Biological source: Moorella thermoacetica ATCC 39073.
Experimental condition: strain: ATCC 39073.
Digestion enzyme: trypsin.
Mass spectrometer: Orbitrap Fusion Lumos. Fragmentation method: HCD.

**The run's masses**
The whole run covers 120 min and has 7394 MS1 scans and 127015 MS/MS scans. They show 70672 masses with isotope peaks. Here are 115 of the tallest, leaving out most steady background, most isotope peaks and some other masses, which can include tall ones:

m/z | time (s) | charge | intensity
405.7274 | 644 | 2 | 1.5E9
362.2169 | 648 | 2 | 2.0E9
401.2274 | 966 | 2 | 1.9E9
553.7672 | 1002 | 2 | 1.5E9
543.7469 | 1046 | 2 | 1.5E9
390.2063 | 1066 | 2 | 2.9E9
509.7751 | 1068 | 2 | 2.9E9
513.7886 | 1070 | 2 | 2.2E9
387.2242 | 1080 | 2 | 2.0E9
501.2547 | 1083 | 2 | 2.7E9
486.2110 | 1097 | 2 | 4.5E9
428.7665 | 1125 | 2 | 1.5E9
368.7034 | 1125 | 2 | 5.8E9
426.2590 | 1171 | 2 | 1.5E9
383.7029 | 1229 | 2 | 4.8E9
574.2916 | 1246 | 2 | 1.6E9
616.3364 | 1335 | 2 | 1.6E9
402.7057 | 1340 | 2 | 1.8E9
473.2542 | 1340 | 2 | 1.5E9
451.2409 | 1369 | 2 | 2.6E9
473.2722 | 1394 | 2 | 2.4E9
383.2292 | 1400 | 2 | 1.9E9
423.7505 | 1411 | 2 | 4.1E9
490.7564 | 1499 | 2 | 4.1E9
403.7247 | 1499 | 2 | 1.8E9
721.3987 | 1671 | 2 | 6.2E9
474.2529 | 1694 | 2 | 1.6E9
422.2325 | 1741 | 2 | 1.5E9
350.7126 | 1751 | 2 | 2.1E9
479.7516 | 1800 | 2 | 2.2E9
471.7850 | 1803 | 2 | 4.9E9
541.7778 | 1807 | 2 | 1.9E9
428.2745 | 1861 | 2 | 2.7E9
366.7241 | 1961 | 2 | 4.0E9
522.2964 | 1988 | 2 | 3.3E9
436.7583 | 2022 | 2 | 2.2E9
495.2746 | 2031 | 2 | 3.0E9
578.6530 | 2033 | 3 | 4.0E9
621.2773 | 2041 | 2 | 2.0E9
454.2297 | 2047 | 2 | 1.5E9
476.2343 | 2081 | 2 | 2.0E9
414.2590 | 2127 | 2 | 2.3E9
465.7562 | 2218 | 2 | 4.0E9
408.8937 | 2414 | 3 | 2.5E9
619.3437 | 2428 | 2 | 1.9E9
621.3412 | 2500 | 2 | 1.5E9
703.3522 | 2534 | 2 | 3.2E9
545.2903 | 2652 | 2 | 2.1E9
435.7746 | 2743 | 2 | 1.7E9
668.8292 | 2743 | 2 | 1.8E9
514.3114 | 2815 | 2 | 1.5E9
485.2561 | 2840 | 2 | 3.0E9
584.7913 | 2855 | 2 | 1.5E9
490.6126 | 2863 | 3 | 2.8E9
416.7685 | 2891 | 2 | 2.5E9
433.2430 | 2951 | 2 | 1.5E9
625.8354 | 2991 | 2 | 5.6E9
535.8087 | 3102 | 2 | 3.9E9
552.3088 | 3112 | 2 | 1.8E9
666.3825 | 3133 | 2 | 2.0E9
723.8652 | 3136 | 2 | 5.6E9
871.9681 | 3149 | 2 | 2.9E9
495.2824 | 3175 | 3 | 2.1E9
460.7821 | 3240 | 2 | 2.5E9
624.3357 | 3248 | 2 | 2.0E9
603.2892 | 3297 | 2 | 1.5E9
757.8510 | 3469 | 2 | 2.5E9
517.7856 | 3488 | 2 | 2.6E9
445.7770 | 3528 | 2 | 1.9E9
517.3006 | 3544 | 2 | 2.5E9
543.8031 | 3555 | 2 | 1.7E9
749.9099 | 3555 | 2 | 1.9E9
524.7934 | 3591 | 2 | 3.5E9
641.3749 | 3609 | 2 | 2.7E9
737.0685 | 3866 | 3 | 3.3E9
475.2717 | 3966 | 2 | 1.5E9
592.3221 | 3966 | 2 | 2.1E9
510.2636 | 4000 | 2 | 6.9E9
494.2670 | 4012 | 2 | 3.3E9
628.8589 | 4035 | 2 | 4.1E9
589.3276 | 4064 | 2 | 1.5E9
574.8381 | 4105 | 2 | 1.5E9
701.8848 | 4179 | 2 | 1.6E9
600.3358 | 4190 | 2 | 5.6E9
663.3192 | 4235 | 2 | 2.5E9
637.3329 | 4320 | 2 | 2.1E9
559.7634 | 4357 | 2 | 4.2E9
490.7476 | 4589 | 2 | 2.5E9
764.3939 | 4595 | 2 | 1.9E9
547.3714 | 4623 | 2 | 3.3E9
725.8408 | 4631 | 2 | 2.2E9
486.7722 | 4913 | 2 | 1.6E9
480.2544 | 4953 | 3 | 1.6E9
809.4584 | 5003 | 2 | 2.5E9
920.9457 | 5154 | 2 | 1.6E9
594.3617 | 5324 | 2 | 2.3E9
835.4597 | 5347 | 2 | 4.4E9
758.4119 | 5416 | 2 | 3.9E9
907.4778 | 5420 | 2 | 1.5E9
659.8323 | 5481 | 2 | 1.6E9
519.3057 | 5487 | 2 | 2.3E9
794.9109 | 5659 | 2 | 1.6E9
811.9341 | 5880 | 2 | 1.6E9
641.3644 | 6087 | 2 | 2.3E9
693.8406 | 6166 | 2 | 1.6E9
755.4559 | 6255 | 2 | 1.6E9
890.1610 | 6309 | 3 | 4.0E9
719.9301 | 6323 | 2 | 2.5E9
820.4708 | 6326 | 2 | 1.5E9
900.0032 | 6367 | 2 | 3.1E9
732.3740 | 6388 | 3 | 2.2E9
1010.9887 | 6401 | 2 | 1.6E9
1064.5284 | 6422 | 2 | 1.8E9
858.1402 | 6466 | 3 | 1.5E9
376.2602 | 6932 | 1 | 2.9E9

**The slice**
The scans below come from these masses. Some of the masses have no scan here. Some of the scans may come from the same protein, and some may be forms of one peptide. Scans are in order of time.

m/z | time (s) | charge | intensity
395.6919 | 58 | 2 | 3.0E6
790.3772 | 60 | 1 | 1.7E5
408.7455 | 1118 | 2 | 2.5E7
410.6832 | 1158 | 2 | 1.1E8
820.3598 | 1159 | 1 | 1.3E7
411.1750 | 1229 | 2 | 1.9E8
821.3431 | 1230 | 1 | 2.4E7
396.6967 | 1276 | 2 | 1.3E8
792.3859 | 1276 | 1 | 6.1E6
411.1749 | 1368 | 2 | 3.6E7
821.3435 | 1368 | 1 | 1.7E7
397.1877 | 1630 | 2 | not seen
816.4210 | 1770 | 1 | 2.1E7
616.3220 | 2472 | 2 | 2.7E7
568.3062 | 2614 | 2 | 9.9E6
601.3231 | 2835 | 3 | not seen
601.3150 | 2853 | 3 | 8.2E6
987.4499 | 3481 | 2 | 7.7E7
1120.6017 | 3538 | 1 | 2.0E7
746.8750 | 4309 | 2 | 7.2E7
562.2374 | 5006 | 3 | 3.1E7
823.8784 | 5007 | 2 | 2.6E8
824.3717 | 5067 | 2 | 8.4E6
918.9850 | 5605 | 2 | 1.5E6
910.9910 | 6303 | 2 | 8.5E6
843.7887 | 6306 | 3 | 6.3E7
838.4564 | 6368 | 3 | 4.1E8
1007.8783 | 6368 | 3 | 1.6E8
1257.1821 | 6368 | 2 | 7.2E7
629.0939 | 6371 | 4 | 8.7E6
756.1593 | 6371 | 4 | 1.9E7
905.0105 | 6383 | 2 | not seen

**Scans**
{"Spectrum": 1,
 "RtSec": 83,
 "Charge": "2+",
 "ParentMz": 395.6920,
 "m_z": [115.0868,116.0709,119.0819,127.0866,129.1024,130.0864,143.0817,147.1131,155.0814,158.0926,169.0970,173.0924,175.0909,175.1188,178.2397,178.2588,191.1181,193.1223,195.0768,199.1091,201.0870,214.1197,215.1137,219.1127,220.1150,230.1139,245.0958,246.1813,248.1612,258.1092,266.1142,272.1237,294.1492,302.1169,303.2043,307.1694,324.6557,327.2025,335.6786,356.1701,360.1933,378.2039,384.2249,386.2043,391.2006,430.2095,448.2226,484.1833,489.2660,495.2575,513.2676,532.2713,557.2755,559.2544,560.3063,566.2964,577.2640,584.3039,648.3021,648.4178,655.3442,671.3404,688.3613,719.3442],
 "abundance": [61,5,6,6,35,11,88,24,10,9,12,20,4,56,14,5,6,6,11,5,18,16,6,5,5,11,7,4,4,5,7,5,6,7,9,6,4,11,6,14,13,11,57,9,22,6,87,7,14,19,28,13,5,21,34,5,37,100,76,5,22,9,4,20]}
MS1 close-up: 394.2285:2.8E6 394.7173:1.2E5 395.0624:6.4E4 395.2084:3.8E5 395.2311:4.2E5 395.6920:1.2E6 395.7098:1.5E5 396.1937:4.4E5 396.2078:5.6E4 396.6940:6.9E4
Fragment annotation:
147.1131 y1
294.1492 y2
391.2006 y3
448.2226 y4
577.2640 y5
648.3021 y6
324.6557 y6(2+)
719.3442 y7
143.0817 b2
214.1197 b3
129.1024 y1-H2O
130.0864 y1-NH3
327.2025 y3-CH4SO
384.2249 y4-CH4SO
430.2095 y4-H2O
513.2676 y5-CH4SO
559.2544 y5-H2O
584.3039 y6-CH4SO
655.3442 y7-CH4SO
115.0868 a2
127.0866 int GP-CO
155.0814 int GP
173.0924 int AE-CO
201.0870 int AE
245.0958 int PM[+15.9949]
258.1092 int AEG
272.1237 int AAE
302.1169 int GPM[+15.9949]
Best candidate: AAAEGPM[+15.9949]K 0.99
Source protein: Glyceraldehyde-3-phosphate dehydrogenase (Moth_0262, Q2RLU2)
Probably co-isolated: TQAGEGVK (2+, m/z 395.21): b2 230.1139, y2 246.1813, y3 303.2043, y5 489.2660, y6 560.3063, y7 688.3613

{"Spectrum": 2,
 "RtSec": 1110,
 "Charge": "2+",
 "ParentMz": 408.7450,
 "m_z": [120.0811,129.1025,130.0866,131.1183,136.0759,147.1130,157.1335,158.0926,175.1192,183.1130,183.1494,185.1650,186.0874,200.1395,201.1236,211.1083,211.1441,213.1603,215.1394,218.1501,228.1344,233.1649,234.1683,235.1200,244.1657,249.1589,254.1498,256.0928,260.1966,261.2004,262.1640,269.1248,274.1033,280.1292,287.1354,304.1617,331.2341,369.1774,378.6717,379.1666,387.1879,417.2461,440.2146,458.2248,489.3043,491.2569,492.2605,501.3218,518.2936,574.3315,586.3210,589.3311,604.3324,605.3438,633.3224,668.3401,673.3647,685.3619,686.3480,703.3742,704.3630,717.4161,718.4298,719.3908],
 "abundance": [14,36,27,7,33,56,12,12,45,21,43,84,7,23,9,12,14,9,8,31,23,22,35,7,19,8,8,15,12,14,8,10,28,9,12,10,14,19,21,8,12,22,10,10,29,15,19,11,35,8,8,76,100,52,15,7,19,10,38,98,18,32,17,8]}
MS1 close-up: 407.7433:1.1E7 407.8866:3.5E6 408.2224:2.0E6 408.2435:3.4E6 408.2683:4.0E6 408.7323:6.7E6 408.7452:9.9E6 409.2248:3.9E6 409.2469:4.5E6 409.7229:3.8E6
Fragment annotation:
147.1130 y1
218.1501 y2
331.2341 y3
489.3043 y5
604.3324 y6
717.4161 y7
213.1603 b2
129.1025 y1-H2O
130.0866 y1-NH3
200.1395 y2-H2O
201.1236 y2-NH3
586.3210 y6-H2O
185.1650 a2
256.0928 int DGT-H2O
274.1033 int DGT
387.1879 int IDGT
Best candidate: VIDGTLAK 0.99
Source protein: Glyceraldehyde-3-phosphate dehydrogenase (Moth_0262, Q2RLU2)

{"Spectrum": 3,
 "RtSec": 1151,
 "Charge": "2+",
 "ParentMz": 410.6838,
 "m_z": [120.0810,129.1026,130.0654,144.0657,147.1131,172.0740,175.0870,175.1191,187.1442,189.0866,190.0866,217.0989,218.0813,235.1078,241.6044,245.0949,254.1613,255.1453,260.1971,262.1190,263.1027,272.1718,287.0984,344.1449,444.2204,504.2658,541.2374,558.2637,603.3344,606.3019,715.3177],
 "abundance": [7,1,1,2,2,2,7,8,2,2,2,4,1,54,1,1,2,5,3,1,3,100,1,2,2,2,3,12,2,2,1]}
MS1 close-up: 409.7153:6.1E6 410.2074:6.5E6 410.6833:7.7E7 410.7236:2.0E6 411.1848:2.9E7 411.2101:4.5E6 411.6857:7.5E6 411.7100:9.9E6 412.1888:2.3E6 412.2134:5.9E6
Fragment annotation:
175.1191 y1
272.1718 y2
444.2204 y4
558.2637 y5
263.1027 b2
254.1613 y2-H2O
255.1453 y2-NH3
541.2374 y5-NH3
245.0949 b2-H2O
235.1078 a2
262.1190 int FN
287.0984 int NGD
120.0810 imm. F
Best candidate: DFNGDPR 0.99
Source protein: Glyceraldehyde-3-phosphate dehydrogenase (Moth_0262, Q2RLU2)

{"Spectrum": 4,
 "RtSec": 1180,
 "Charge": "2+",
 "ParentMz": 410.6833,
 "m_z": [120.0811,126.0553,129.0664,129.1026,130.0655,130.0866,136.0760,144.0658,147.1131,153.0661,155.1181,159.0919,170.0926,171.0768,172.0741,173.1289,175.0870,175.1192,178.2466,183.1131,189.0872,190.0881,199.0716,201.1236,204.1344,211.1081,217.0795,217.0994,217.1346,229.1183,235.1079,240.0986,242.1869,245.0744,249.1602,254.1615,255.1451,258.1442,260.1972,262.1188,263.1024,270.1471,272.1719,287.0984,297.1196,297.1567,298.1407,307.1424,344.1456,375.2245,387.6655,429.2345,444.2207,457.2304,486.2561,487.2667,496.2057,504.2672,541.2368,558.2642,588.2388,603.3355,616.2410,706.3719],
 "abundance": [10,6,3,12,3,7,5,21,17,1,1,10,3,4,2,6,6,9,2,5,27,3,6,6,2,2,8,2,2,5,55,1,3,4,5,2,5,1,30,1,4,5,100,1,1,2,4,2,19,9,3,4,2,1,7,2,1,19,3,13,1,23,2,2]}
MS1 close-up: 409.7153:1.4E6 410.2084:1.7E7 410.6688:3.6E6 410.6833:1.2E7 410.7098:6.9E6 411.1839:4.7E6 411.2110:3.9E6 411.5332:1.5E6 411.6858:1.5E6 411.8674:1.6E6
Same precursor as scan 3 and at about the same time. The peaks in common include scan 3's b2, y1, y2, y4 and y5.
Fragment annotation:
175.1192 y1
272.1719 y2
444.2207 y4
558.2642 y5
263.1024 b2
254.1615 y2-H2O
255.1451 y2-NH3
541.2368 y5-NH3
235.1079 a2
287.0984 int NGD
120.0811 imm. F
Best candidate: DFNGDPR 0.98
Source protein: Glyceraldehyde-3-phosphate dehydrogenase (Moth_0262, Q2RLU2)

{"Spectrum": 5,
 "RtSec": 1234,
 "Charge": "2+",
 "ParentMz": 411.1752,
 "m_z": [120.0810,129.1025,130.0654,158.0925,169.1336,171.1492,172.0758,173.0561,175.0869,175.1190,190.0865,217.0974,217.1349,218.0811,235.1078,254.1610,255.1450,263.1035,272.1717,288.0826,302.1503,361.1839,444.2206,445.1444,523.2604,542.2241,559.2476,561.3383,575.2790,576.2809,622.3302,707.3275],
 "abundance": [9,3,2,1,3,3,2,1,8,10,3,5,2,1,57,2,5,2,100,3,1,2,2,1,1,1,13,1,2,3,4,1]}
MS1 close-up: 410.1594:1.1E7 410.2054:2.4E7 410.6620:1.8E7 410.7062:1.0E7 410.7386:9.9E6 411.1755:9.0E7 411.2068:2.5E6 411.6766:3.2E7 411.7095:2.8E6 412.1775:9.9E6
Compared with scan 3, this peptide measures about 0.98 Da heavier. Recurring here: scan 3's b2, y1, y2 and y4. Moved by the same mass: that scan's y5 to 559.2476.
Fragment annotation:
175.1190 y1
272.1717 y2
444.2206 y4
559.2476 y5
263.1035 b2
158.0925 y1-NH3
254.1610 y2-H2O
255.1450 y2-NH3
542.2241 y5-NH3
235.1078 a2
173.0561 int N[+0.9840]G
288.0826 int N[+0.9840]GD
120.0810 imm. F
Best candidate: DFN[+0.9840]GDPR 0.98
Source protein: Glyceraldehyde-3-phosphate dehydrogenase (Moth_0262, Q2RLU2)

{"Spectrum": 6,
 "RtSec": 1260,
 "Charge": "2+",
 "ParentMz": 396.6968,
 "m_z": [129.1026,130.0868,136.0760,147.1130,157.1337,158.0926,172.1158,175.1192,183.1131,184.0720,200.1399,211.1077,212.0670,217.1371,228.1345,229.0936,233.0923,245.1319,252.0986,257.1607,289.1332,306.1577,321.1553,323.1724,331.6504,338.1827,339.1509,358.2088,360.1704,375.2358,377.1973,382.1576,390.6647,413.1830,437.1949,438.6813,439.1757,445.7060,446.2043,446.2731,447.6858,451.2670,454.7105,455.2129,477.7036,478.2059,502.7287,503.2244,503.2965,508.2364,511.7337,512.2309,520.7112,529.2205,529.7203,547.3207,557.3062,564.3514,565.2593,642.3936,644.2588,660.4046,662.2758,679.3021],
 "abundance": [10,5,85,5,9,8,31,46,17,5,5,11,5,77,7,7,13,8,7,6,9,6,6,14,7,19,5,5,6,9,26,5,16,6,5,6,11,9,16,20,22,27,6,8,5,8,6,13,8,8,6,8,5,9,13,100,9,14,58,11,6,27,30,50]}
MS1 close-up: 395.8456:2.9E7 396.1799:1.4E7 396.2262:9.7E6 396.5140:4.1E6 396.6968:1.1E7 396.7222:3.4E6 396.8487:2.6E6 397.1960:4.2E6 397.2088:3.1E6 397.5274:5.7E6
Fragment annotation:
175.1192 y1
306.1577 y2
377.1973 y3
508.2364 y4
565.2593 y5
679.3021 y6
228.1345 b2
158.0926 y1-NH3
289.1332 y2-NH3
360.1704 y3-NH3
662.2758 y6-NH3
211.1077 b2-NH3
200.1399 a2
257.1607 a3
Best candidate: LNGMAMR 0.99
Source protein: Glyceraldehyde-3-phosphate dehydrogenase (Moth_0262, Q2RLU2)

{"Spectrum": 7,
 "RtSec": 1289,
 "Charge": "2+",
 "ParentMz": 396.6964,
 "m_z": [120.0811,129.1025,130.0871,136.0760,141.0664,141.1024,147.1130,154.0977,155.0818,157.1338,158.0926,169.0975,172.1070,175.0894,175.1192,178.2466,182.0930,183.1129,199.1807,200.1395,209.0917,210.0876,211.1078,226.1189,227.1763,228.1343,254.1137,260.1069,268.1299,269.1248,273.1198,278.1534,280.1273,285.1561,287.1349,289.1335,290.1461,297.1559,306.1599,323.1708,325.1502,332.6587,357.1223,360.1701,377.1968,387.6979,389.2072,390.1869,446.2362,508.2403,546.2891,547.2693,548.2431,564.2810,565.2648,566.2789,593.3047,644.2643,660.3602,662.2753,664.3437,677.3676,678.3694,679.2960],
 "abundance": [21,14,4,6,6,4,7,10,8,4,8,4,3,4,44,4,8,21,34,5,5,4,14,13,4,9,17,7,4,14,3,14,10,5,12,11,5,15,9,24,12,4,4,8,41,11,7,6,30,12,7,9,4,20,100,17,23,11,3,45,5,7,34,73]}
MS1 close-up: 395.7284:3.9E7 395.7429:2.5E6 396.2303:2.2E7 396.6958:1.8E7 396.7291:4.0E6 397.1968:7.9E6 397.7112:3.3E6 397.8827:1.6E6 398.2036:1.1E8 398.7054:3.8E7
Same precursor as scan 6 and at about the same time. Shared peaks include that scan's b2, y1, y2, y3, y4, y5 and y6.
Fragment annotation:
175.1192 y1
306.1599 y2
377.1968 y3
508.2403 y4
565.2648 y5
679.2960 y6
228.1343 b2
285.1561 b3
158.0926 y1-NH3
289.1335 y2-NH3
360.1701 y3-NH3
662.2753 y6-NH3
211.1078 b2-NH3
268.1299 b3-NH3
200.1395 a2
260.1069 int GMA
Best candidate: LNGMAMR 0.99
Source protein: Glyceraldehyde-3-phosphate dehydrogenase (Moth_0262, Q2RLU2)

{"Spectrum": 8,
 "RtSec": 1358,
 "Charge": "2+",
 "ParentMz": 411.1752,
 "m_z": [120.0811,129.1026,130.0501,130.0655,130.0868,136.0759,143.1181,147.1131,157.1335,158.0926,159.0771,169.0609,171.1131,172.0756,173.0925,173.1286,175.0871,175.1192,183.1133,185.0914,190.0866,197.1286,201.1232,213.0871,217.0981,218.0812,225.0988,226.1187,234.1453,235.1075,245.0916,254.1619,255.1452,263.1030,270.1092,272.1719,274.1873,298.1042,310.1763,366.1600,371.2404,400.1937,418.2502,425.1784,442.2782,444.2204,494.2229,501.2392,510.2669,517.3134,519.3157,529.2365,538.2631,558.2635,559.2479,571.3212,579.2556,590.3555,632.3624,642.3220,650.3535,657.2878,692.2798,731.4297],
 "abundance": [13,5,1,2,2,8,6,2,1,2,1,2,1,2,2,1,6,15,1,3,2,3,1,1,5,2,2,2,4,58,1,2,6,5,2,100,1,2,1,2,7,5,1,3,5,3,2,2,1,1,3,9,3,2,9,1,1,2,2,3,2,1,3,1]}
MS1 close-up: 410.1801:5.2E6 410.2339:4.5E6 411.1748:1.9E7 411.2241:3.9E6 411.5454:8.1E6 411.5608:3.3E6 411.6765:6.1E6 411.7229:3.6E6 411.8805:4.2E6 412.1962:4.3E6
Same precursor as scan 5, but 2 min later. The peaks in common include that scan's b2, y1, y2, y4 and y5.
Fragment annotation:
175.1192 y1
272.1719 y2
444.2204 y4
559.2479 y5
263.1030 b2
158.0926 y1-NH3
254.1619 y2-H2O
255.1452 y2-NH3
245.0916 b2-H2O
235.1075 a2
185.0914 int DP-CO
213.0871 int DP
270.1092 int GDP
120.0811 imm. F
Best candidate: DFN[+0.9840]GDPR 0.95
Source protein: Glyceraldehyde-3-phosphate dehydrogenase (Moth_0262, Q2RLU2)

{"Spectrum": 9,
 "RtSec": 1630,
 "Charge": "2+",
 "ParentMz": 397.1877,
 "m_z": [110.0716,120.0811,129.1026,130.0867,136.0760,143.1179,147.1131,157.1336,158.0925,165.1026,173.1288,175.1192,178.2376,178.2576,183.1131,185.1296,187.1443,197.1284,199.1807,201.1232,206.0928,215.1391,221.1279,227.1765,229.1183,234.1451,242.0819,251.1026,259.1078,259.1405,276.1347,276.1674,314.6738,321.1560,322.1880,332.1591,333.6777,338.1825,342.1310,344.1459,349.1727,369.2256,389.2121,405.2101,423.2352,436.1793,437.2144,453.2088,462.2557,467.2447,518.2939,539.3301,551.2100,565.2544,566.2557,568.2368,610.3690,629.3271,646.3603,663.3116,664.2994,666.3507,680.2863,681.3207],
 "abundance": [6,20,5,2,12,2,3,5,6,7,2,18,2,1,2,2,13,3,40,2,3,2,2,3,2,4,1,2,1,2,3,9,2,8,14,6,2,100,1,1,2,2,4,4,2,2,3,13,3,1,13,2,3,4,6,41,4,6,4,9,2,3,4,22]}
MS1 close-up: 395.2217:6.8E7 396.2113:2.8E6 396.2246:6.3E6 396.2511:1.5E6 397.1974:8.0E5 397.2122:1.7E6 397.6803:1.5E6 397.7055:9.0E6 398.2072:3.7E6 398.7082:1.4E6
Fragment annotation: none made
Best candidate: unknown

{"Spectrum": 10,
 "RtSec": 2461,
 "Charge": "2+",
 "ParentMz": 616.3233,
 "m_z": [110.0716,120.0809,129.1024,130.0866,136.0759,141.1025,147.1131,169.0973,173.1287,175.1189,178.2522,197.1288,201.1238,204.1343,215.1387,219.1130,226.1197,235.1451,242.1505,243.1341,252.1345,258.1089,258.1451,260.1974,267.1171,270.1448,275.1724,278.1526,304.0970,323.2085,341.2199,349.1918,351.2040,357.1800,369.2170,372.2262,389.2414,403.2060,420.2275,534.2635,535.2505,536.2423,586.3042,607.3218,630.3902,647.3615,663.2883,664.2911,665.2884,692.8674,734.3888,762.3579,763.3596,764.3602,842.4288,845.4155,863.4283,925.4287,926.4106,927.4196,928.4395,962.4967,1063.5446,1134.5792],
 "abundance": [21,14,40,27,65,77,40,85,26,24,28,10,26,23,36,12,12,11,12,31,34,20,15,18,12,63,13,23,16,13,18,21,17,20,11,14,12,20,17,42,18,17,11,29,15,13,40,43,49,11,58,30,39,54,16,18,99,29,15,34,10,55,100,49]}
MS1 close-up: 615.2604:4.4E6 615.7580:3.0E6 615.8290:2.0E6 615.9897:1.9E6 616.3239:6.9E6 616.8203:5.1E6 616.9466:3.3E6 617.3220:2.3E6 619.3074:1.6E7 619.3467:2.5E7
Fragment annotation:
147.1131 y1
278.1526 y2
349.1918 y3
420.2275 y4
534.2635 y5
647.3615 y6
734.3888 y7
863.4283 y8
962.4967 y9
1063.5446 y10
1134.5792 y11
169.0973 b2
270.1448 b3
369.2170 b4
129.1024 y1-H2O
130.0866 y1-NH3
403.2060 y4-NH3
845.4155 y8-H2O
252.1345 b3-H2O
351.2040 b4-H2O
141.1025 a2
242.1505 a3
341.2199 a4
607.3218 prec-H2O(2+)
173.1287 int TV-CO
201.1238 int TV
Best candidate: PATVESINAAMK 0.99
Source protein: Glyceraldehyde-3-phosphate dehydrogenase (Moth_0262, Q2RLU2)

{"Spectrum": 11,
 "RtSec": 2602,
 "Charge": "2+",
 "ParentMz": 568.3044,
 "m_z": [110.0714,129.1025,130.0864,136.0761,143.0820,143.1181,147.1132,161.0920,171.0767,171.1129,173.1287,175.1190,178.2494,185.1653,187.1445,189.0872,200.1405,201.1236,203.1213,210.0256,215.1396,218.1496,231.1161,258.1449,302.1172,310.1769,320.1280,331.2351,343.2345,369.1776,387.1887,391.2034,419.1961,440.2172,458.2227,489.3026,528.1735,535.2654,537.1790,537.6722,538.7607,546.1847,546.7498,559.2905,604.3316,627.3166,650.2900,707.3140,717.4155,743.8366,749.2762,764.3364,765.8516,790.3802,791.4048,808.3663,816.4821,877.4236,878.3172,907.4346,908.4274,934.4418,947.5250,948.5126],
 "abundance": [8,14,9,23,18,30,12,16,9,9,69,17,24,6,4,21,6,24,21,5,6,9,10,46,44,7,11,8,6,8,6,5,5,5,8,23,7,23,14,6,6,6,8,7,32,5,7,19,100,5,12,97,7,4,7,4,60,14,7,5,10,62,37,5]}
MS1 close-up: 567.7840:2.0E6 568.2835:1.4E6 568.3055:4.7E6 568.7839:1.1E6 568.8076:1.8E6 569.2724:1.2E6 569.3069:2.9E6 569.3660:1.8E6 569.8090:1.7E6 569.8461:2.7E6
Compared with scan 2, this peptide measures about 319.12 Da heavier. The peaks in common include scan 2's y1, y2, y3, y5, y6 and y7.
Fragment annotation:
147.1132 y1
218.1496 y2
331.2351 y3
489.3026 y5
604.3316 y6
717.4155 y7
816.4821 y8
947.5250 y9
189.0872 b2
320.1280 b3
419.1961 b4
129.1025 y1-H2O
130.0864 y1-NH3
200.1405 y2-H2O
201.1236 y2-NH3
171.0767 b2-H2O
302.1172 b3-H2O
161.0920 a2
391.2034 a4
387.1887 int IDGT
Best candidate: STMVIDGTLAK 0.99
Source protein: Glyceraldehyde-3-phosphate dehydrogenase (Moth_0262, Q2RLU2)

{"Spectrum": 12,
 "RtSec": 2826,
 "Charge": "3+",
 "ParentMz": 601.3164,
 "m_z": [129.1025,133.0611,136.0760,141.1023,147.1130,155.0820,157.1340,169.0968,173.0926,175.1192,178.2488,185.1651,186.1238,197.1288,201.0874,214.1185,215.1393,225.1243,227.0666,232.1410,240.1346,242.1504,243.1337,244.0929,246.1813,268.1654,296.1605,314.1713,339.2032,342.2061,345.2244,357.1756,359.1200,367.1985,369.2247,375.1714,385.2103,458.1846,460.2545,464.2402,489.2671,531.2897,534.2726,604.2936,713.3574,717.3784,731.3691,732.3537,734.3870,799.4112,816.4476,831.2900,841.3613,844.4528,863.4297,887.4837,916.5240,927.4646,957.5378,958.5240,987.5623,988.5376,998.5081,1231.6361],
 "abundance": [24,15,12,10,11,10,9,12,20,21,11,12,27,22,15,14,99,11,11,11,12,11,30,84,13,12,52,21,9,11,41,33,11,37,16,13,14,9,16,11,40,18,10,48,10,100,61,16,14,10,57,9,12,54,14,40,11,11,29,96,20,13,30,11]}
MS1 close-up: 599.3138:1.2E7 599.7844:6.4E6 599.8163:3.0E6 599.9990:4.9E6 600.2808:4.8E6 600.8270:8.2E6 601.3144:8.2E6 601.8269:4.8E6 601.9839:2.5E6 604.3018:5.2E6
Compared with scan 10, this peptide measures about 570.30 Da heavier. The peaks in common include scan 10's y1, y5, y7 and y8.
Fragment annotation:
147.1130 y1
534.2726 y5
734.3870 y7
863.4297 y8
1231.6361 y12
201.0874 b2
314.1713 b3
129.1025 y1-H2O
296.1605 b3-H2O
173.0926 a2
Best candidate: AELEKPATVESINAAMK 0.85
Source protein: Glyceraldehyde-3-phosphate dehydrogenase (Moth_0262, Q2RLU2)

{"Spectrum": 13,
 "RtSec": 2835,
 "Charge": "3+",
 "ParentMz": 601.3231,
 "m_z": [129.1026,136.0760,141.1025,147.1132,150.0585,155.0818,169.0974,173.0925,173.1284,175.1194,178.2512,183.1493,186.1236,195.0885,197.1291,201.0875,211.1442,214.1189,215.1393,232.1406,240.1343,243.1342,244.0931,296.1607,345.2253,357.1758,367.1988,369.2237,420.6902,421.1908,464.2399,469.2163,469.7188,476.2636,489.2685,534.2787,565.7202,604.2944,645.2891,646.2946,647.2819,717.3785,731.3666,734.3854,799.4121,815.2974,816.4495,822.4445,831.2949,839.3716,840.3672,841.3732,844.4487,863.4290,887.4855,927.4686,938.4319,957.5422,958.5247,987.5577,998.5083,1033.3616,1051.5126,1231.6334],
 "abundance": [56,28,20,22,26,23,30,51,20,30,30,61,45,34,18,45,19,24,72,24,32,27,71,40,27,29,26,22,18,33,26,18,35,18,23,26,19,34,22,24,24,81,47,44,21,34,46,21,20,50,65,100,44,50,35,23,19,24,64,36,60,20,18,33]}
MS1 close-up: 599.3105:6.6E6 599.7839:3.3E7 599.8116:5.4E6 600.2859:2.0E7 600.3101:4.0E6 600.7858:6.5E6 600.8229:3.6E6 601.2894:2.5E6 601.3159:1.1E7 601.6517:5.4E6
The same precursor as scan 12 and at about the same time. Recurring here: that scan's b2, y1, y7, y8 and y12.
Fragment annotation:
147.1132 y1
734.3854 y7
863.4290 y8
1231.6334 y12
201.0875 b2
129.1026 y1-H2O
296.1607 b3-H2O
822.4445 b8-H2O
173.0925 a2
Best candidate: AELEKPATVESINAAMK 0.85
Source protein: Glyceraldehyde-3-phosphate dehydrogenase (Moth_0262, Q2RLU2)

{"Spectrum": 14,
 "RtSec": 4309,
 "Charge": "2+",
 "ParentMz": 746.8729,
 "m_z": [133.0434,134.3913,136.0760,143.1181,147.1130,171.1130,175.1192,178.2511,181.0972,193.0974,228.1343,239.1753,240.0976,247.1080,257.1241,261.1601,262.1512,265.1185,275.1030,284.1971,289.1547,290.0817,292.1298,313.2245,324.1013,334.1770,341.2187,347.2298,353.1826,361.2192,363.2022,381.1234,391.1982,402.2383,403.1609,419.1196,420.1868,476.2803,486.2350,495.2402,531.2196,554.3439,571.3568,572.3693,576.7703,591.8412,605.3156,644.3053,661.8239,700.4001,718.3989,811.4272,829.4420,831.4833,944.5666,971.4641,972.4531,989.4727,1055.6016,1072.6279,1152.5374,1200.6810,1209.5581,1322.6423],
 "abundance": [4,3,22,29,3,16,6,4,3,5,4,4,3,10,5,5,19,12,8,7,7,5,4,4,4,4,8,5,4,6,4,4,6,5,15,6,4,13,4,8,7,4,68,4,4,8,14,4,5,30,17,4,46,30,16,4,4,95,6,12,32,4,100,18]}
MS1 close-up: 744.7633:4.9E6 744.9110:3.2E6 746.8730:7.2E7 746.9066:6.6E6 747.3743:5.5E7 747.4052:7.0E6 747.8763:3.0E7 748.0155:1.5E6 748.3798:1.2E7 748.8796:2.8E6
Fragment annotation:
175.1192 y1
262.1512 y2
361.2192 y3
571.3568 y5
700.4001 y6
829.4420 y7
989.4727 y8
495.2402 y8(2+)
1152.5374 y9
576.7703 y9(2+)
1209.5581 y10
1322.6423 y11
661.8239 y11(2+)
171.1130 b2
284.1971 b3
341.2187 b4
811.4272 y7-H2O
971.4641 y8-H2O
972.4531 y8-NH3
486.2350 y8-H2O(2+)
143.1181 a2
313.2245 a4
290.0817 int C[+57.0215]E
324.1013 int YC[+57.0215]
334.1770 int LGY
381.1234 int GYC[+57.0215]
133.0434 imm. C(cam)
136.0760 imm. Y
Best candidate: GILGYC[+57.0215]EEPLVSR 0.90
Source protein: Glyceraldehyde-3-phosphate dehydrogenase (Moth_0262, Q2RLU2)
Probably co-isolated: EYQQILIEESIK (2+, m/z 746.90): y1 147.1130, y3 347.2298, y5 605.3156, y6 718.3989, y7 831.4833, y8 944.5666, y9 1072.6279, y10 1200.6810

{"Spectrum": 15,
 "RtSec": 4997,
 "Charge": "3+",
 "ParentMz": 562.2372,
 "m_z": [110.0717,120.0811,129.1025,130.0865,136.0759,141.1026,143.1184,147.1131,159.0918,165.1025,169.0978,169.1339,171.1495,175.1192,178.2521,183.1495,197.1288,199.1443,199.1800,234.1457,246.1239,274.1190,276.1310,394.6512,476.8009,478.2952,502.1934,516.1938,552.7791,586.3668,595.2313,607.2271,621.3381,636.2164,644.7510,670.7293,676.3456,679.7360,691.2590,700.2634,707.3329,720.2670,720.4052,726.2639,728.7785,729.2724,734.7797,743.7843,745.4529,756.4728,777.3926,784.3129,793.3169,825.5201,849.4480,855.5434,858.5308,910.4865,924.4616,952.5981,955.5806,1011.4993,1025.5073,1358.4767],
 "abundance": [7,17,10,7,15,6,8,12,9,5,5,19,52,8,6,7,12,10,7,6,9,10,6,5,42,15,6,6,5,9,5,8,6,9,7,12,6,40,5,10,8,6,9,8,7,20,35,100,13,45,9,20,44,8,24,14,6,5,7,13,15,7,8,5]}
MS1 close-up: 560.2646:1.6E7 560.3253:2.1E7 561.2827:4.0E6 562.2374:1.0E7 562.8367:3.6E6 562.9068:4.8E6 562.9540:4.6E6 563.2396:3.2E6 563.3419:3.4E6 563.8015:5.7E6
Fragment annotation:
147.1131 y1
234.1457 y2
607.2271 y9(2+)
700.2634 y10(2+)
743.7843 y11(2+)
793.3169 y12(2+)
199.1443 b2
129.1025 y1-H2O
130.0865 y1-NH3
691.2590 y10-H2O(2+)
734.7797 y11-H2O(2+)
784.3129 y12-H2O(2+)
171.1495 a2
136.0759 imm. Y
159.0918 imm. W
Best candidate: VVSWYDNEWAYSK plus a calcium ion in place of two protons (+37.947 Da), site not determined 0.90
Source protein: Glyceraldehyde-3-phosphate dehydrogenase (Moth_0262, Q2RLU2)

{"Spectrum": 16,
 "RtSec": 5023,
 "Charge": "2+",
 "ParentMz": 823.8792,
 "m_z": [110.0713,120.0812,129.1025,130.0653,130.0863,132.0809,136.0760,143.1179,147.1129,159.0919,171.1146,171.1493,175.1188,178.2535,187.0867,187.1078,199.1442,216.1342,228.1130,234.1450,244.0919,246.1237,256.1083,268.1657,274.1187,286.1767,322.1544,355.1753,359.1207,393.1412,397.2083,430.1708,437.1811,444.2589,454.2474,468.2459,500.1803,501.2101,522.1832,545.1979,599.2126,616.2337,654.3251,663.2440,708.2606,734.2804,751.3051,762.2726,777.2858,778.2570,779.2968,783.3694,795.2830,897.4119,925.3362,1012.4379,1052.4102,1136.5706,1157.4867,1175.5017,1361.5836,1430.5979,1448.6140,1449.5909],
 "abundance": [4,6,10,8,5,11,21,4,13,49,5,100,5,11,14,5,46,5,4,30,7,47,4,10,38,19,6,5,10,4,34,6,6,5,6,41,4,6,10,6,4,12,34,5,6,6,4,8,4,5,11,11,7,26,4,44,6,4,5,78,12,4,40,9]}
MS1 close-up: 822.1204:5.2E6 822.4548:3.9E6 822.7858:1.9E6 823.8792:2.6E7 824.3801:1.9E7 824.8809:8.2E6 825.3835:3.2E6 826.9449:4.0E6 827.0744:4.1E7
Against scan 15, the neutral mass is about 37.95 Da lighter. Recurring here: that scan's b2, y1 and y2.
Fragment annotation:
147.1129 y1
234.1450 y2
397.2083 y3
468.2459 y4
654.3251 y5
783.3694 y6
897.4119 y7
1012.4379 y8
1175.5017 y9
1361.5836 y10
1448.6140 y11
199.1442 b2
286.1767 b3
129.1025 y1-H2O
130.0863 y1-NH3
216.1342 y2-H2O
1157.4867 y9-H2O
1430.5979 y11-H2O
268.1657 b3-H2O
454.2474 b4-H2O
171.1493 a2
187.1078 int VS
244.0919 int NE
246.1237 int SW-CO
256.1083 int SW-H2O
274.1187 int SW
359.1207 int DNE
393.1412 int YDN
430.1708 int NEW
437.1811 int SWY
501.2101 int NEWA
522.1832 int YDNE
545.1979 int DNEW
136.0760 imm. Y
159.0919 imm. W
Best candidate: VVSWYDNEWAYSK 0.99
Source protein: Glyceraldehyde-3-phosphate dehydrogenase (Moth_0262, Q2RLU2)

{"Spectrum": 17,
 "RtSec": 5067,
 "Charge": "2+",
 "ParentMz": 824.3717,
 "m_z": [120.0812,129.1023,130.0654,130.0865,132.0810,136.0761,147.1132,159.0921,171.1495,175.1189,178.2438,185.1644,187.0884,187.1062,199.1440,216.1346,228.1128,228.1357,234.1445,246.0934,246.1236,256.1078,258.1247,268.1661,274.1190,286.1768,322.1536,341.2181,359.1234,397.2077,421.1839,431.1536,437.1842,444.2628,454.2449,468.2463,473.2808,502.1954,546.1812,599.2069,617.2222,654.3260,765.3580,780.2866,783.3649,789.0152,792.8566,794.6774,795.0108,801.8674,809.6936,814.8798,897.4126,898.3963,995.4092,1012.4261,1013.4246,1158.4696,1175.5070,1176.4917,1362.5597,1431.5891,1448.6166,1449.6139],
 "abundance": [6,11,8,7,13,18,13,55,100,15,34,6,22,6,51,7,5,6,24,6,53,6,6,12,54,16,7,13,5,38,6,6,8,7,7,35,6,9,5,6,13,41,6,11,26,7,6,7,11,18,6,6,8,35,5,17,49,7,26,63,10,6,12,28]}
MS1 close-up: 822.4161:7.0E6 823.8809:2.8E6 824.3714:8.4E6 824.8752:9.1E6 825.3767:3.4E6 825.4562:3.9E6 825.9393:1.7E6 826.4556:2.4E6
Compared with scan 16, this peptide measures about 0.99 Da heavier. Recurring here: scan 16's b2, b3, y1, y2, y3, y4, y5 and y6. Shifted by that mass: that scan's y7 to 898.3963, y8 to 1013.4246, y9 to 1176.4917, y10 to 1362.5597, y11 to 1449.6139.
Fragment annotation:
147.1132 y1
234.1445 y2
397.2077 y3
468.2463 y4
654.3260 y5
783.3649 y6
898.3963 y7
1013.4246 y8
1176.4917 y9
1362.5597 y10
1449.6139 y11
199.1440 b2
286.1768 b3
129.1023 y1-H2O
130.0865 y1-NH3
216.1346 y2-H2O
765.3580 y6-H2O
995.4092 y8-H2O
1158.4696 y9-H2O
1431.5891 y11-H2O
268.1661 b3-H2O
454.2449 b4-H2O
171.1495 a2
187.1062 int VS
246.1236 int SW-CO
256.1078 int SW-H2O
258.1247 int WA
274.1190 int SW
431.1536 int N[+0.9840]EW
437.1842 int SWY
502.1954 int N[+0.9840]EWA
546.1812 int DN[+0.9840]EW
136.0761 imm. Y
159.0921 imm. W
Best candidate: VVSWYDN[+0.9840]EWAYSK 0.99
Source protein: Glyceraldehyde-3-phosphate dehydrogenase (Moth_0262, Q2RLU2)

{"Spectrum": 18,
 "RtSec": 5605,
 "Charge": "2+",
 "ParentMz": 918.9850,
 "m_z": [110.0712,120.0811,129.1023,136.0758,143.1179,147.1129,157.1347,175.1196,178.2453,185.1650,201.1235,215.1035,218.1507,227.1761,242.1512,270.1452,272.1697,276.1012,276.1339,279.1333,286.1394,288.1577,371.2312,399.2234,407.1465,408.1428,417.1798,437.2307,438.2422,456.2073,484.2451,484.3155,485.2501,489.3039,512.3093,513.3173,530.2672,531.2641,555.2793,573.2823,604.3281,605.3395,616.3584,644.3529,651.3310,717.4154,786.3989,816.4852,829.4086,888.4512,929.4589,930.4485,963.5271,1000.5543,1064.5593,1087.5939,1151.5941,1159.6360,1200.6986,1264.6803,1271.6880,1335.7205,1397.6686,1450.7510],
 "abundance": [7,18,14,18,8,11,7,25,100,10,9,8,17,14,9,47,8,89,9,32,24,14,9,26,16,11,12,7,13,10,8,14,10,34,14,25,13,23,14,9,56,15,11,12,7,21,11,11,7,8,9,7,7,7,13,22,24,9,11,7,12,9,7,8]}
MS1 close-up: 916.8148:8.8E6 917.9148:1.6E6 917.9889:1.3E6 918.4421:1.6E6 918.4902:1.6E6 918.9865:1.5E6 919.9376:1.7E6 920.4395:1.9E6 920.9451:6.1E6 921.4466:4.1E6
Relative to scan 11, this peptide measures about 701.36 Da heavier. The peaks in common include scan 11's y1, y2, y5, y6, y7 and y8.
Fragment annotation:
147.1129 y1
218.1507 y2
489.3039 y5
604.3281 y6
717.4154 y7
816.4852 y8
963.5271 y9
1064.5593 y10
1151.5941 y11
1264.6803 y12
1335.7205 y13
1450.7510 y14
288.1577 b3
573.2823 b6
129.1023 y1-H2O
201.1235 y2-NH3
1087.5939 y11-CH4SO
270.1452 b3-H2O
484.2451 b5-H2O
555.2793 b6-H2O
286.1394 int VDA
399.2234 int IVDA
Best candidate: SSIVDALSTM[+15.9949]VIDGTLAK 0.99
Source protein: Glyceraldehyde-3-phosphate dehydrogenase (Moth_0262, Q2RLU2)

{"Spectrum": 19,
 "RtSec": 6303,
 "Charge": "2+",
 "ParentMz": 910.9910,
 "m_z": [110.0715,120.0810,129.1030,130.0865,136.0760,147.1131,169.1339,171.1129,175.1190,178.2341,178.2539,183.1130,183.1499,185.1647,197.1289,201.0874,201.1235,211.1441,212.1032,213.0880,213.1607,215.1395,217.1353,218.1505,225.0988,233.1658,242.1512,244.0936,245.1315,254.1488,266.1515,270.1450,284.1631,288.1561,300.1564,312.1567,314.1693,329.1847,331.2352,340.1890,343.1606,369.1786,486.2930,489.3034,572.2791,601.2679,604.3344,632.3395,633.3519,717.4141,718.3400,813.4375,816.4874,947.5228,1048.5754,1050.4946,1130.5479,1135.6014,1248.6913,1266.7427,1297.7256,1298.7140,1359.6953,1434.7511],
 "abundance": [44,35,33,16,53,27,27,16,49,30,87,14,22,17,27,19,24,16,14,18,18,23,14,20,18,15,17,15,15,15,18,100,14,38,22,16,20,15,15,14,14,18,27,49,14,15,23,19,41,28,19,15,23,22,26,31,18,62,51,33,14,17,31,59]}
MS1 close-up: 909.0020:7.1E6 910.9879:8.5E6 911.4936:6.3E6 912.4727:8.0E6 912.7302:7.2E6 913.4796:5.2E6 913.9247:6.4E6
Against scan 18, this peptide measures about 15.99 Da lighter. The peaks in common include that scan's b3, y1, y2, y5, y6, y7 and y8. Shifted by that mass: that scan's y9 to 947.5228, y10 to 1048.5754, y11 to 1135.6014, y12 to 1248.6913, y14 to 1434.7511.
Fragment annotation:
147.1131 y1
218.1505 y2
331.2352 y3
489.3034 y5
604.3344 y6
717.4141 y7
816.4874 y8
947.5228 y9
1048.5754 y10
1135.6014 y11
1248.6913 y12
1434.7511 y14
288.1561 b3
129.1030 y1-H2O
130.0865 y1-NH3
201.1235 y2-NH3
270.1450 b3-H2O
300.1564 int DAL
Best candidate: SSIVDALSTMVIDGTLAK 0.99
Source protein: Glyceraldehyde-3-phosphate dehydrogenase (Moth_0262, Q2RLU2)

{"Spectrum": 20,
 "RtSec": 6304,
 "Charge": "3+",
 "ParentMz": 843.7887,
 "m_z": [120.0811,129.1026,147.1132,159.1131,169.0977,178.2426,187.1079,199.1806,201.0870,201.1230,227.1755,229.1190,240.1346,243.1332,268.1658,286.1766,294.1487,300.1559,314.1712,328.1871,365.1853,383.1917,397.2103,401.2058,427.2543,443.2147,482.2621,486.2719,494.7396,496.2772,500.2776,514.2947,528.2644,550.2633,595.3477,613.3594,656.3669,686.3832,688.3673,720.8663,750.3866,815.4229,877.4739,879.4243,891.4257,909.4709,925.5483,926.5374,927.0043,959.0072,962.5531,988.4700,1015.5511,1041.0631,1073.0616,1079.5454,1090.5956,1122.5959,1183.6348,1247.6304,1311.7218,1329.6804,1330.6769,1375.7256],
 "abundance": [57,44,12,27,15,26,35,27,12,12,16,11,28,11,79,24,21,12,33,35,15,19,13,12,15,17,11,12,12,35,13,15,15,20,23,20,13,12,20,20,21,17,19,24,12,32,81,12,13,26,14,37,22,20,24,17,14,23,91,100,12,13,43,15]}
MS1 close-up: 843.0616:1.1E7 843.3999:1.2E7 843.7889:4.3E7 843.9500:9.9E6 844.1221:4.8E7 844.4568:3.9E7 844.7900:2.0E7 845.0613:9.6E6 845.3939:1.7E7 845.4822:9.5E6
Fragment annotation:
147.1132 y1
294.1487 y2
365.1853 y3
550.2633 y5
750.3866 y7
879.4243 y8
1079.5454 y10
1247.6304 y12
1375.7256 y13
688.3673 y13(2+)
909.4709 y17(2+)
959.0072 y18(2+)
1015.5511 y19(2+)
1073.0616 y20(2+)
1122.5959 y21(2+)
187.1079 b2
286.1766 b3
500.2776 b5
613.3594 b6
129.1026 y1-H2O
686.3832 y7-CH4SO
815.4229 y8-CH4SO
1183.6348 y12-CH4SO
1311.7218 y13-CH4SO
656.3669 y13-CH4SO(2+)
877.4739 y17-CH4SO(2+)
927.0043 y18-CH4SO(2+)
1041.0631 y20-CH4SO(2+)
1090.5956 y21-CH4SO(2+)
169.0977 b2-H2O
268.1658 b3-H2O
482.2621 b5-H2O
595.3477 b6-H2O
159.1131 a2
201.0870 int AE
201.1230 int TV
229.1190 int DL
243.1332 int EL
300.1559 int VAE
314.1712 int VVD
328.1871 int VDL
401.2058 int SVVD
427.2543 int VVDL
443.2147 int AELE
Best candidate: VSVVDLVAELEKPATVESINAAM[+15.9949]K 0.99
Source protein: Glyceraldehyde-3-phosphate dehydrogenase (Moth_0262, Q2RLU2)

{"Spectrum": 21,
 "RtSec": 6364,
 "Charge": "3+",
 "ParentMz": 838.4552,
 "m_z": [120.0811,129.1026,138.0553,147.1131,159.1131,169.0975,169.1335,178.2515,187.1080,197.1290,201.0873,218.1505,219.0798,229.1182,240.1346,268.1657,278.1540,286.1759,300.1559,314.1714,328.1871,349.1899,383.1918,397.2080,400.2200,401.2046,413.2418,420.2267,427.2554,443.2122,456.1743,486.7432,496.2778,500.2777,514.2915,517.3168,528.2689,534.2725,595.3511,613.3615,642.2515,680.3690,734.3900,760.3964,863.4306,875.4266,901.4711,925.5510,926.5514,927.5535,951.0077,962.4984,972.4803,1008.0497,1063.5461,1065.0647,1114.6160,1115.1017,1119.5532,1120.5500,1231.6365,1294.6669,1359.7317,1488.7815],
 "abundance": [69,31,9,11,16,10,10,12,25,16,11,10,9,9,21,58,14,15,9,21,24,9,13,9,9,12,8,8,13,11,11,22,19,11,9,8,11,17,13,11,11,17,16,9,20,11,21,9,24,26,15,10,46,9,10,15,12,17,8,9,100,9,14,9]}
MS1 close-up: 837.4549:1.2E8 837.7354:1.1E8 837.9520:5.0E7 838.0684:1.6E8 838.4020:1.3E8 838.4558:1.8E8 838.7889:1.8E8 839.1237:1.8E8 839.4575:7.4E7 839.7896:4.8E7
Against scan 20, this peptide measures about 16.00 Da lighter. The peaks in common include scan 20's b2, b3, b5, b6 and y1. Moved by the same mass: scan 20's y2 to 278.1540, y3 to 349.1899, y5 to 534.2725, y7 to 734.3900, y8 to 863.4306.
Fragment annotation:
147.1131 y1
278.1540 y2
349.1899 y3
420.2267 y4
534.2725 y5
734.3900 y7
863.4306 y8
962.4984 y9
1063.5461 y10
1231.6365 y12
1359.7317 y13
680.3690 y13(2+)
1488.7815 y14
901.4711 y17(2+)
951.0077 y18(2+)
1065.0647 y20(2+)
187.1080 b2
286.1759 b3
500.2777 b5
613.3615 b6
129.1026 y1-H2O
169.0975 b2-H2O
268.1657 b3-H2O
595.3511 b6-H2O
159.1131 a2
201.0873 int AE
229.1182 int DL
300.1559 int VAE
314.1714 int VVD
328.1871 int VDL
401.2046 int SVVD
413.2418 int LVAE
427.2554 int VVDL
443.2122 int AELE
Best candidate: VSVVDLVAELEKPATVESINAAMK 0.99
Source protein: Glyceraldehyde-3-phosphate dehydrogenase (Moth_0262, Q2RLU2)

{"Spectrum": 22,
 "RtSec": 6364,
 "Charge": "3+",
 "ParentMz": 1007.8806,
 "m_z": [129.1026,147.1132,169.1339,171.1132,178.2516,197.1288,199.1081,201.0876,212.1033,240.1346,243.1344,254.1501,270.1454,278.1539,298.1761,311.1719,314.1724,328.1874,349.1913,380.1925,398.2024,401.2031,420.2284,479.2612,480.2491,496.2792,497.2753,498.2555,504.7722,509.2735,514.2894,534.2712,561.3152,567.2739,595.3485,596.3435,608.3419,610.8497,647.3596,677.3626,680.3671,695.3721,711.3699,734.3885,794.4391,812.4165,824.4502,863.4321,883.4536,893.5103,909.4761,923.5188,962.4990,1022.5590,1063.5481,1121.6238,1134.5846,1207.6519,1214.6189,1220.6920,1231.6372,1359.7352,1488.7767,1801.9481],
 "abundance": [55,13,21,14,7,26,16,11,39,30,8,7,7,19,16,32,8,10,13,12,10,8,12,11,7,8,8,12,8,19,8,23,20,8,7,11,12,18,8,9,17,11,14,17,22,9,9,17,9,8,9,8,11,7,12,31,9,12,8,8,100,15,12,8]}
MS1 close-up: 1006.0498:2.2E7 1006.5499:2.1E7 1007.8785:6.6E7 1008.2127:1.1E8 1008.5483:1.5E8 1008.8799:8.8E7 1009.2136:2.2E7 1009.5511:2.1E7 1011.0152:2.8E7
Compared with scan 21, this peptide measures about 508.28 Da heavier. The two peak together, so the shorter may have broken off the longer in the ion source. Recurring here: scan 21's y7, y8, y9, y10, y12, y13, y13(2+) and y14. Moved by the same mass: that scan's b2 to 695.3721 (b7 here), b3 to 794.4391 (b8 here), b6 to 1121.6238 (b11 here).
Fragment annotation:
147.1132 y1
278.1539 y2
349.1913 y3
420.2284 y4
534.2712 y5
647.3596 y6
734.3885 y7
863.4321 y8
962.4990 y9
1063.5481 y10
1134.5846 y11
1231.6372 y12
1359.7352 y13
680.3671 y13(2+)
1488.7767 y14
1801.9481 y17
1207.6519 y23(2+)
197.1288 b2
298.1761 b3
509.2735 b5
608.3419 b6
695.3721 b7
794.4391 b8
893.5103 b9
1121.6238 b11
1220.6920 b12
129.1026 y1-H2O
1214.6189 y12-NH3
677.3626 b7-H2O
169.1339 a2
171.1132 int VA
199.1081 int PT
201.0876 int AE
212.1033 int PN
243.1344 int EL
270.1454 int PAT
311.1719 int PNV
314.1724 int VVD
328.1874 int VDL
398.2024 int PNVS
401.2031 int SVVD
497.2753 int PNVSV
498.2555 int PATVE
596.3435 int PNVSVV
Best candidate: VPTPNVSVVDLVAELEKPATVESINAAMK 0.95
Source protein: Glyceraldehyde-3-phosphate dehydrogenase (Moth_0262, Q2RLU2)

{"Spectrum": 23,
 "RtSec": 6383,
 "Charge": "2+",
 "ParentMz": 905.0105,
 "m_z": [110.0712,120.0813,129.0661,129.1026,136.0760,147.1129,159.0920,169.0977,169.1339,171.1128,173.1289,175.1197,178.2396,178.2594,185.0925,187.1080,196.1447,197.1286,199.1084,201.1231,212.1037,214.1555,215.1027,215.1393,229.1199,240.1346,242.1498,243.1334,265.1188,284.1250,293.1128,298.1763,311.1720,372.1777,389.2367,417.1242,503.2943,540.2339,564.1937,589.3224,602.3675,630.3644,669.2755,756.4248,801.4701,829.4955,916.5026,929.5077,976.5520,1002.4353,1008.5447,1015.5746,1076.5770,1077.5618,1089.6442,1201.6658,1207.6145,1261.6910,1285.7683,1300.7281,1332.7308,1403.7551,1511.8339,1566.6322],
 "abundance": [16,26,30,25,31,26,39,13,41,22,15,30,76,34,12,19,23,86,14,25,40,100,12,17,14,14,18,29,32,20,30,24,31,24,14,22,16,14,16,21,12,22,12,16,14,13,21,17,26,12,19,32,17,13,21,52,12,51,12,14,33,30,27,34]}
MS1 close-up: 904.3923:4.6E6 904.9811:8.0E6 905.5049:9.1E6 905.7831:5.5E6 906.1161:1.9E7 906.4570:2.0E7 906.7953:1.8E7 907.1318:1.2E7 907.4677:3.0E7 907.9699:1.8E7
Compared with scan 22, the neutral mass is about 1212.61 Da lighter. The peaks in common include scan 22's b2, b3 and y1. Moved by the same mass: scan 22's y17 to 589.3224 (y5 here).
Fragment annotation:
147.1129 y1
389.2367 y3
589.3224 y5
801.4701 y7
916.5026 y8
1015.5746 y9
1201.6658 y11
1300.7281 y12
1511.8339 y14
756.4248 y14(2+)
197.1286 b2
298.1763 b3
1008.5447 b10
129.1026 y1-H2O
1403.7551 b14-NH3
169.1339 a2
311.1720 int PNV
372.1777 int ELE
Best candidate: VPTPNVSVVDLVAELEK 0.90
Source protein: Glyceraldehyde-3-phosphate dehydrogenase (Moth_0262, Q2RLU2)

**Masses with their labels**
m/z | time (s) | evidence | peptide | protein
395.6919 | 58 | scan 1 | AAAEGPM[+15.9949]K | Glyceraldehyde-3-phosphate dehydrogenase (Q2RLU2)
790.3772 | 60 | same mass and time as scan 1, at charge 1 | AAAEGPM[+15.9949]K | Glyceraldehyde-3-phosphate dehydrogenase (Q2RLU2)
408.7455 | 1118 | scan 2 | VIDGTLAK | Glyceraldehyde-3-phosphate dehydrogenase (Q2RLU2)
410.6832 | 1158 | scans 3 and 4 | DFNGDPR | Glyceraldehyde-3-phosphate dehydrogenase (Q2RLU2)
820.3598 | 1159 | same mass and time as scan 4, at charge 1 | DFNGDPR | Glyceraldehyde-3-phosphate dehydrogenase (Q2RLU2)
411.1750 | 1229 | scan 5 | DFN[+0.9840]GDPR | Glyceraldehyde-3-phosphate dehydrogenase (Q2RLU2)
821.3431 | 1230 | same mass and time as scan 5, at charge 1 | DFN[+0.9840]GDPR | Glyceraldehyde-3-phosphate dehydrogenase (Q2RLU2)
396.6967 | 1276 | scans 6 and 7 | LNGMAMR | Glyceraldehyde-3-phosphate dehydrogenase (Q2RLU2)
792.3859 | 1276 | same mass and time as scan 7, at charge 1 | LNGMAMR | Glyceraldehyde-3-phosphate dehydrogenase (Q2RLU2)
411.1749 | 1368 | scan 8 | DFN[+0.9840]GDPR | Glyceraldehyde-3-phosphate dehydrogenase (Q2RLU2)
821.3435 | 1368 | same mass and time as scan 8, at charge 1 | DFN[+0.9840]GDPR | Glyceraldehyde-3-phosphate dehydrogenase (Q2RLU2)
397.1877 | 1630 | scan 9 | no label | -
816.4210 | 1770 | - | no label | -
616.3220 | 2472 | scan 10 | PATVESINAAMK | Glyceraldehyde-3-phosphate dehydrogenase (Q2RLU2)
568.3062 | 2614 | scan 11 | STMVIDGTLAK | Glyceraldehyde-3-phosphate dehydrogenase (Q2RLU2)
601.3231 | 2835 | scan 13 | AELEKPATVESINAAMK | Glyceraldehyde-3-phosphate dehydrogenase (Q2RLU2)
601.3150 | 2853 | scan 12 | AELEKPATVESINAAMK | Glyceraldehyde-3-phosphate dehydrogenase (Q2RLU2)
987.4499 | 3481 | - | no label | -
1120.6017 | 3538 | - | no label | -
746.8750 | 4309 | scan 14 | GILGYC[+57.0215]EEPLVSR | Glyceraldehyde-3-phosphate dehydrogenase (Q2RLU2)
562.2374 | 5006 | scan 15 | VVSWYDNEWAYSK, carrying a calcium ion in place of two protons (+37.947 Da) at an undetermined site | Glyceraldehyde-3-phosphate dehydrogenase (Q2RLU2)
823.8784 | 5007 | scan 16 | VVSWYDNEWAYSK | Glyceraldehyde-3-phosphate dehydrogenase (Q2RLU2)
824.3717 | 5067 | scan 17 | VVSWYDN[+0.9840]EWAYSK | Glyceraldehyde-3-phosphate dehydrogenase (Q2RLU2)
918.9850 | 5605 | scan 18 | SSIVDALSTM[+15.9949]VIDGTLAK | Glyceraldehyde-3-phosphate dehydrogenase (Q2RLU2)
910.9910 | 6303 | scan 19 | SSIVDALSTMVIDGTLAK | Glyceraldehyde-3-phosphate dehydrogenase (Q2RLU2)
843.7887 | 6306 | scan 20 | VSVVDLVAELEKPATVESINAAM[+15.9949]K | Glyceraldehyde-3-phosphate dehydrogenase (Q2RLU2)
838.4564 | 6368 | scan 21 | VSVVDLVAELEKPATVESINAAMK | Glyceraldehyde-3-phosphate dehydrogenase (Q2RLU2)
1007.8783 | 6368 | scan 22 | VPTPNVSVVDLVAELEKPATVESINAAMK | Glyceraldehyde-3-phosphate dehydrogenase (Q2RLU2)
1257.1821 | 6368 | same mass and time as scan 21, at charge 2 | VSVVDLVAELEKPATVESINAAMK | Glyceraldehyde-3-phosphate dehydrogenase (Q2RLU2)
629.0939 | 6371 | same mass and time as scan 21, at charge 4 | VSVVDLVAELEKPATVESINAAMK | Glyceraldehyde-3-phosphate dehydrogenase (Q2RLU2)
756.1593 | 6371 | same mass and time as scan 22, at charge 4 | VPTPNVSVVDLVAELEKPATVESINAAMK | Glyceraldehyde-3-phosphate dehydrogenase (Q2RLU2)
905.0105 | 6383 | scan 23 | VPTPNVSVVDLVAELEK | Glyceraldehyde-3-phosphate dehydrogenase (Q2RLU2)

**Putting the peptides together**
- Scans 1, 2, 3, 4, 5, 6, 7, 8, 10, 11, 12, 13, 14, 15, 16, 17, 18, 19, 20, 21, 22 and 23: 13 peptides of Glyceraldehyde-3-phosphate dehydrogenase (Moth_0262, Q2RLU2). These scans cover residues 227-321 of its 335 residues.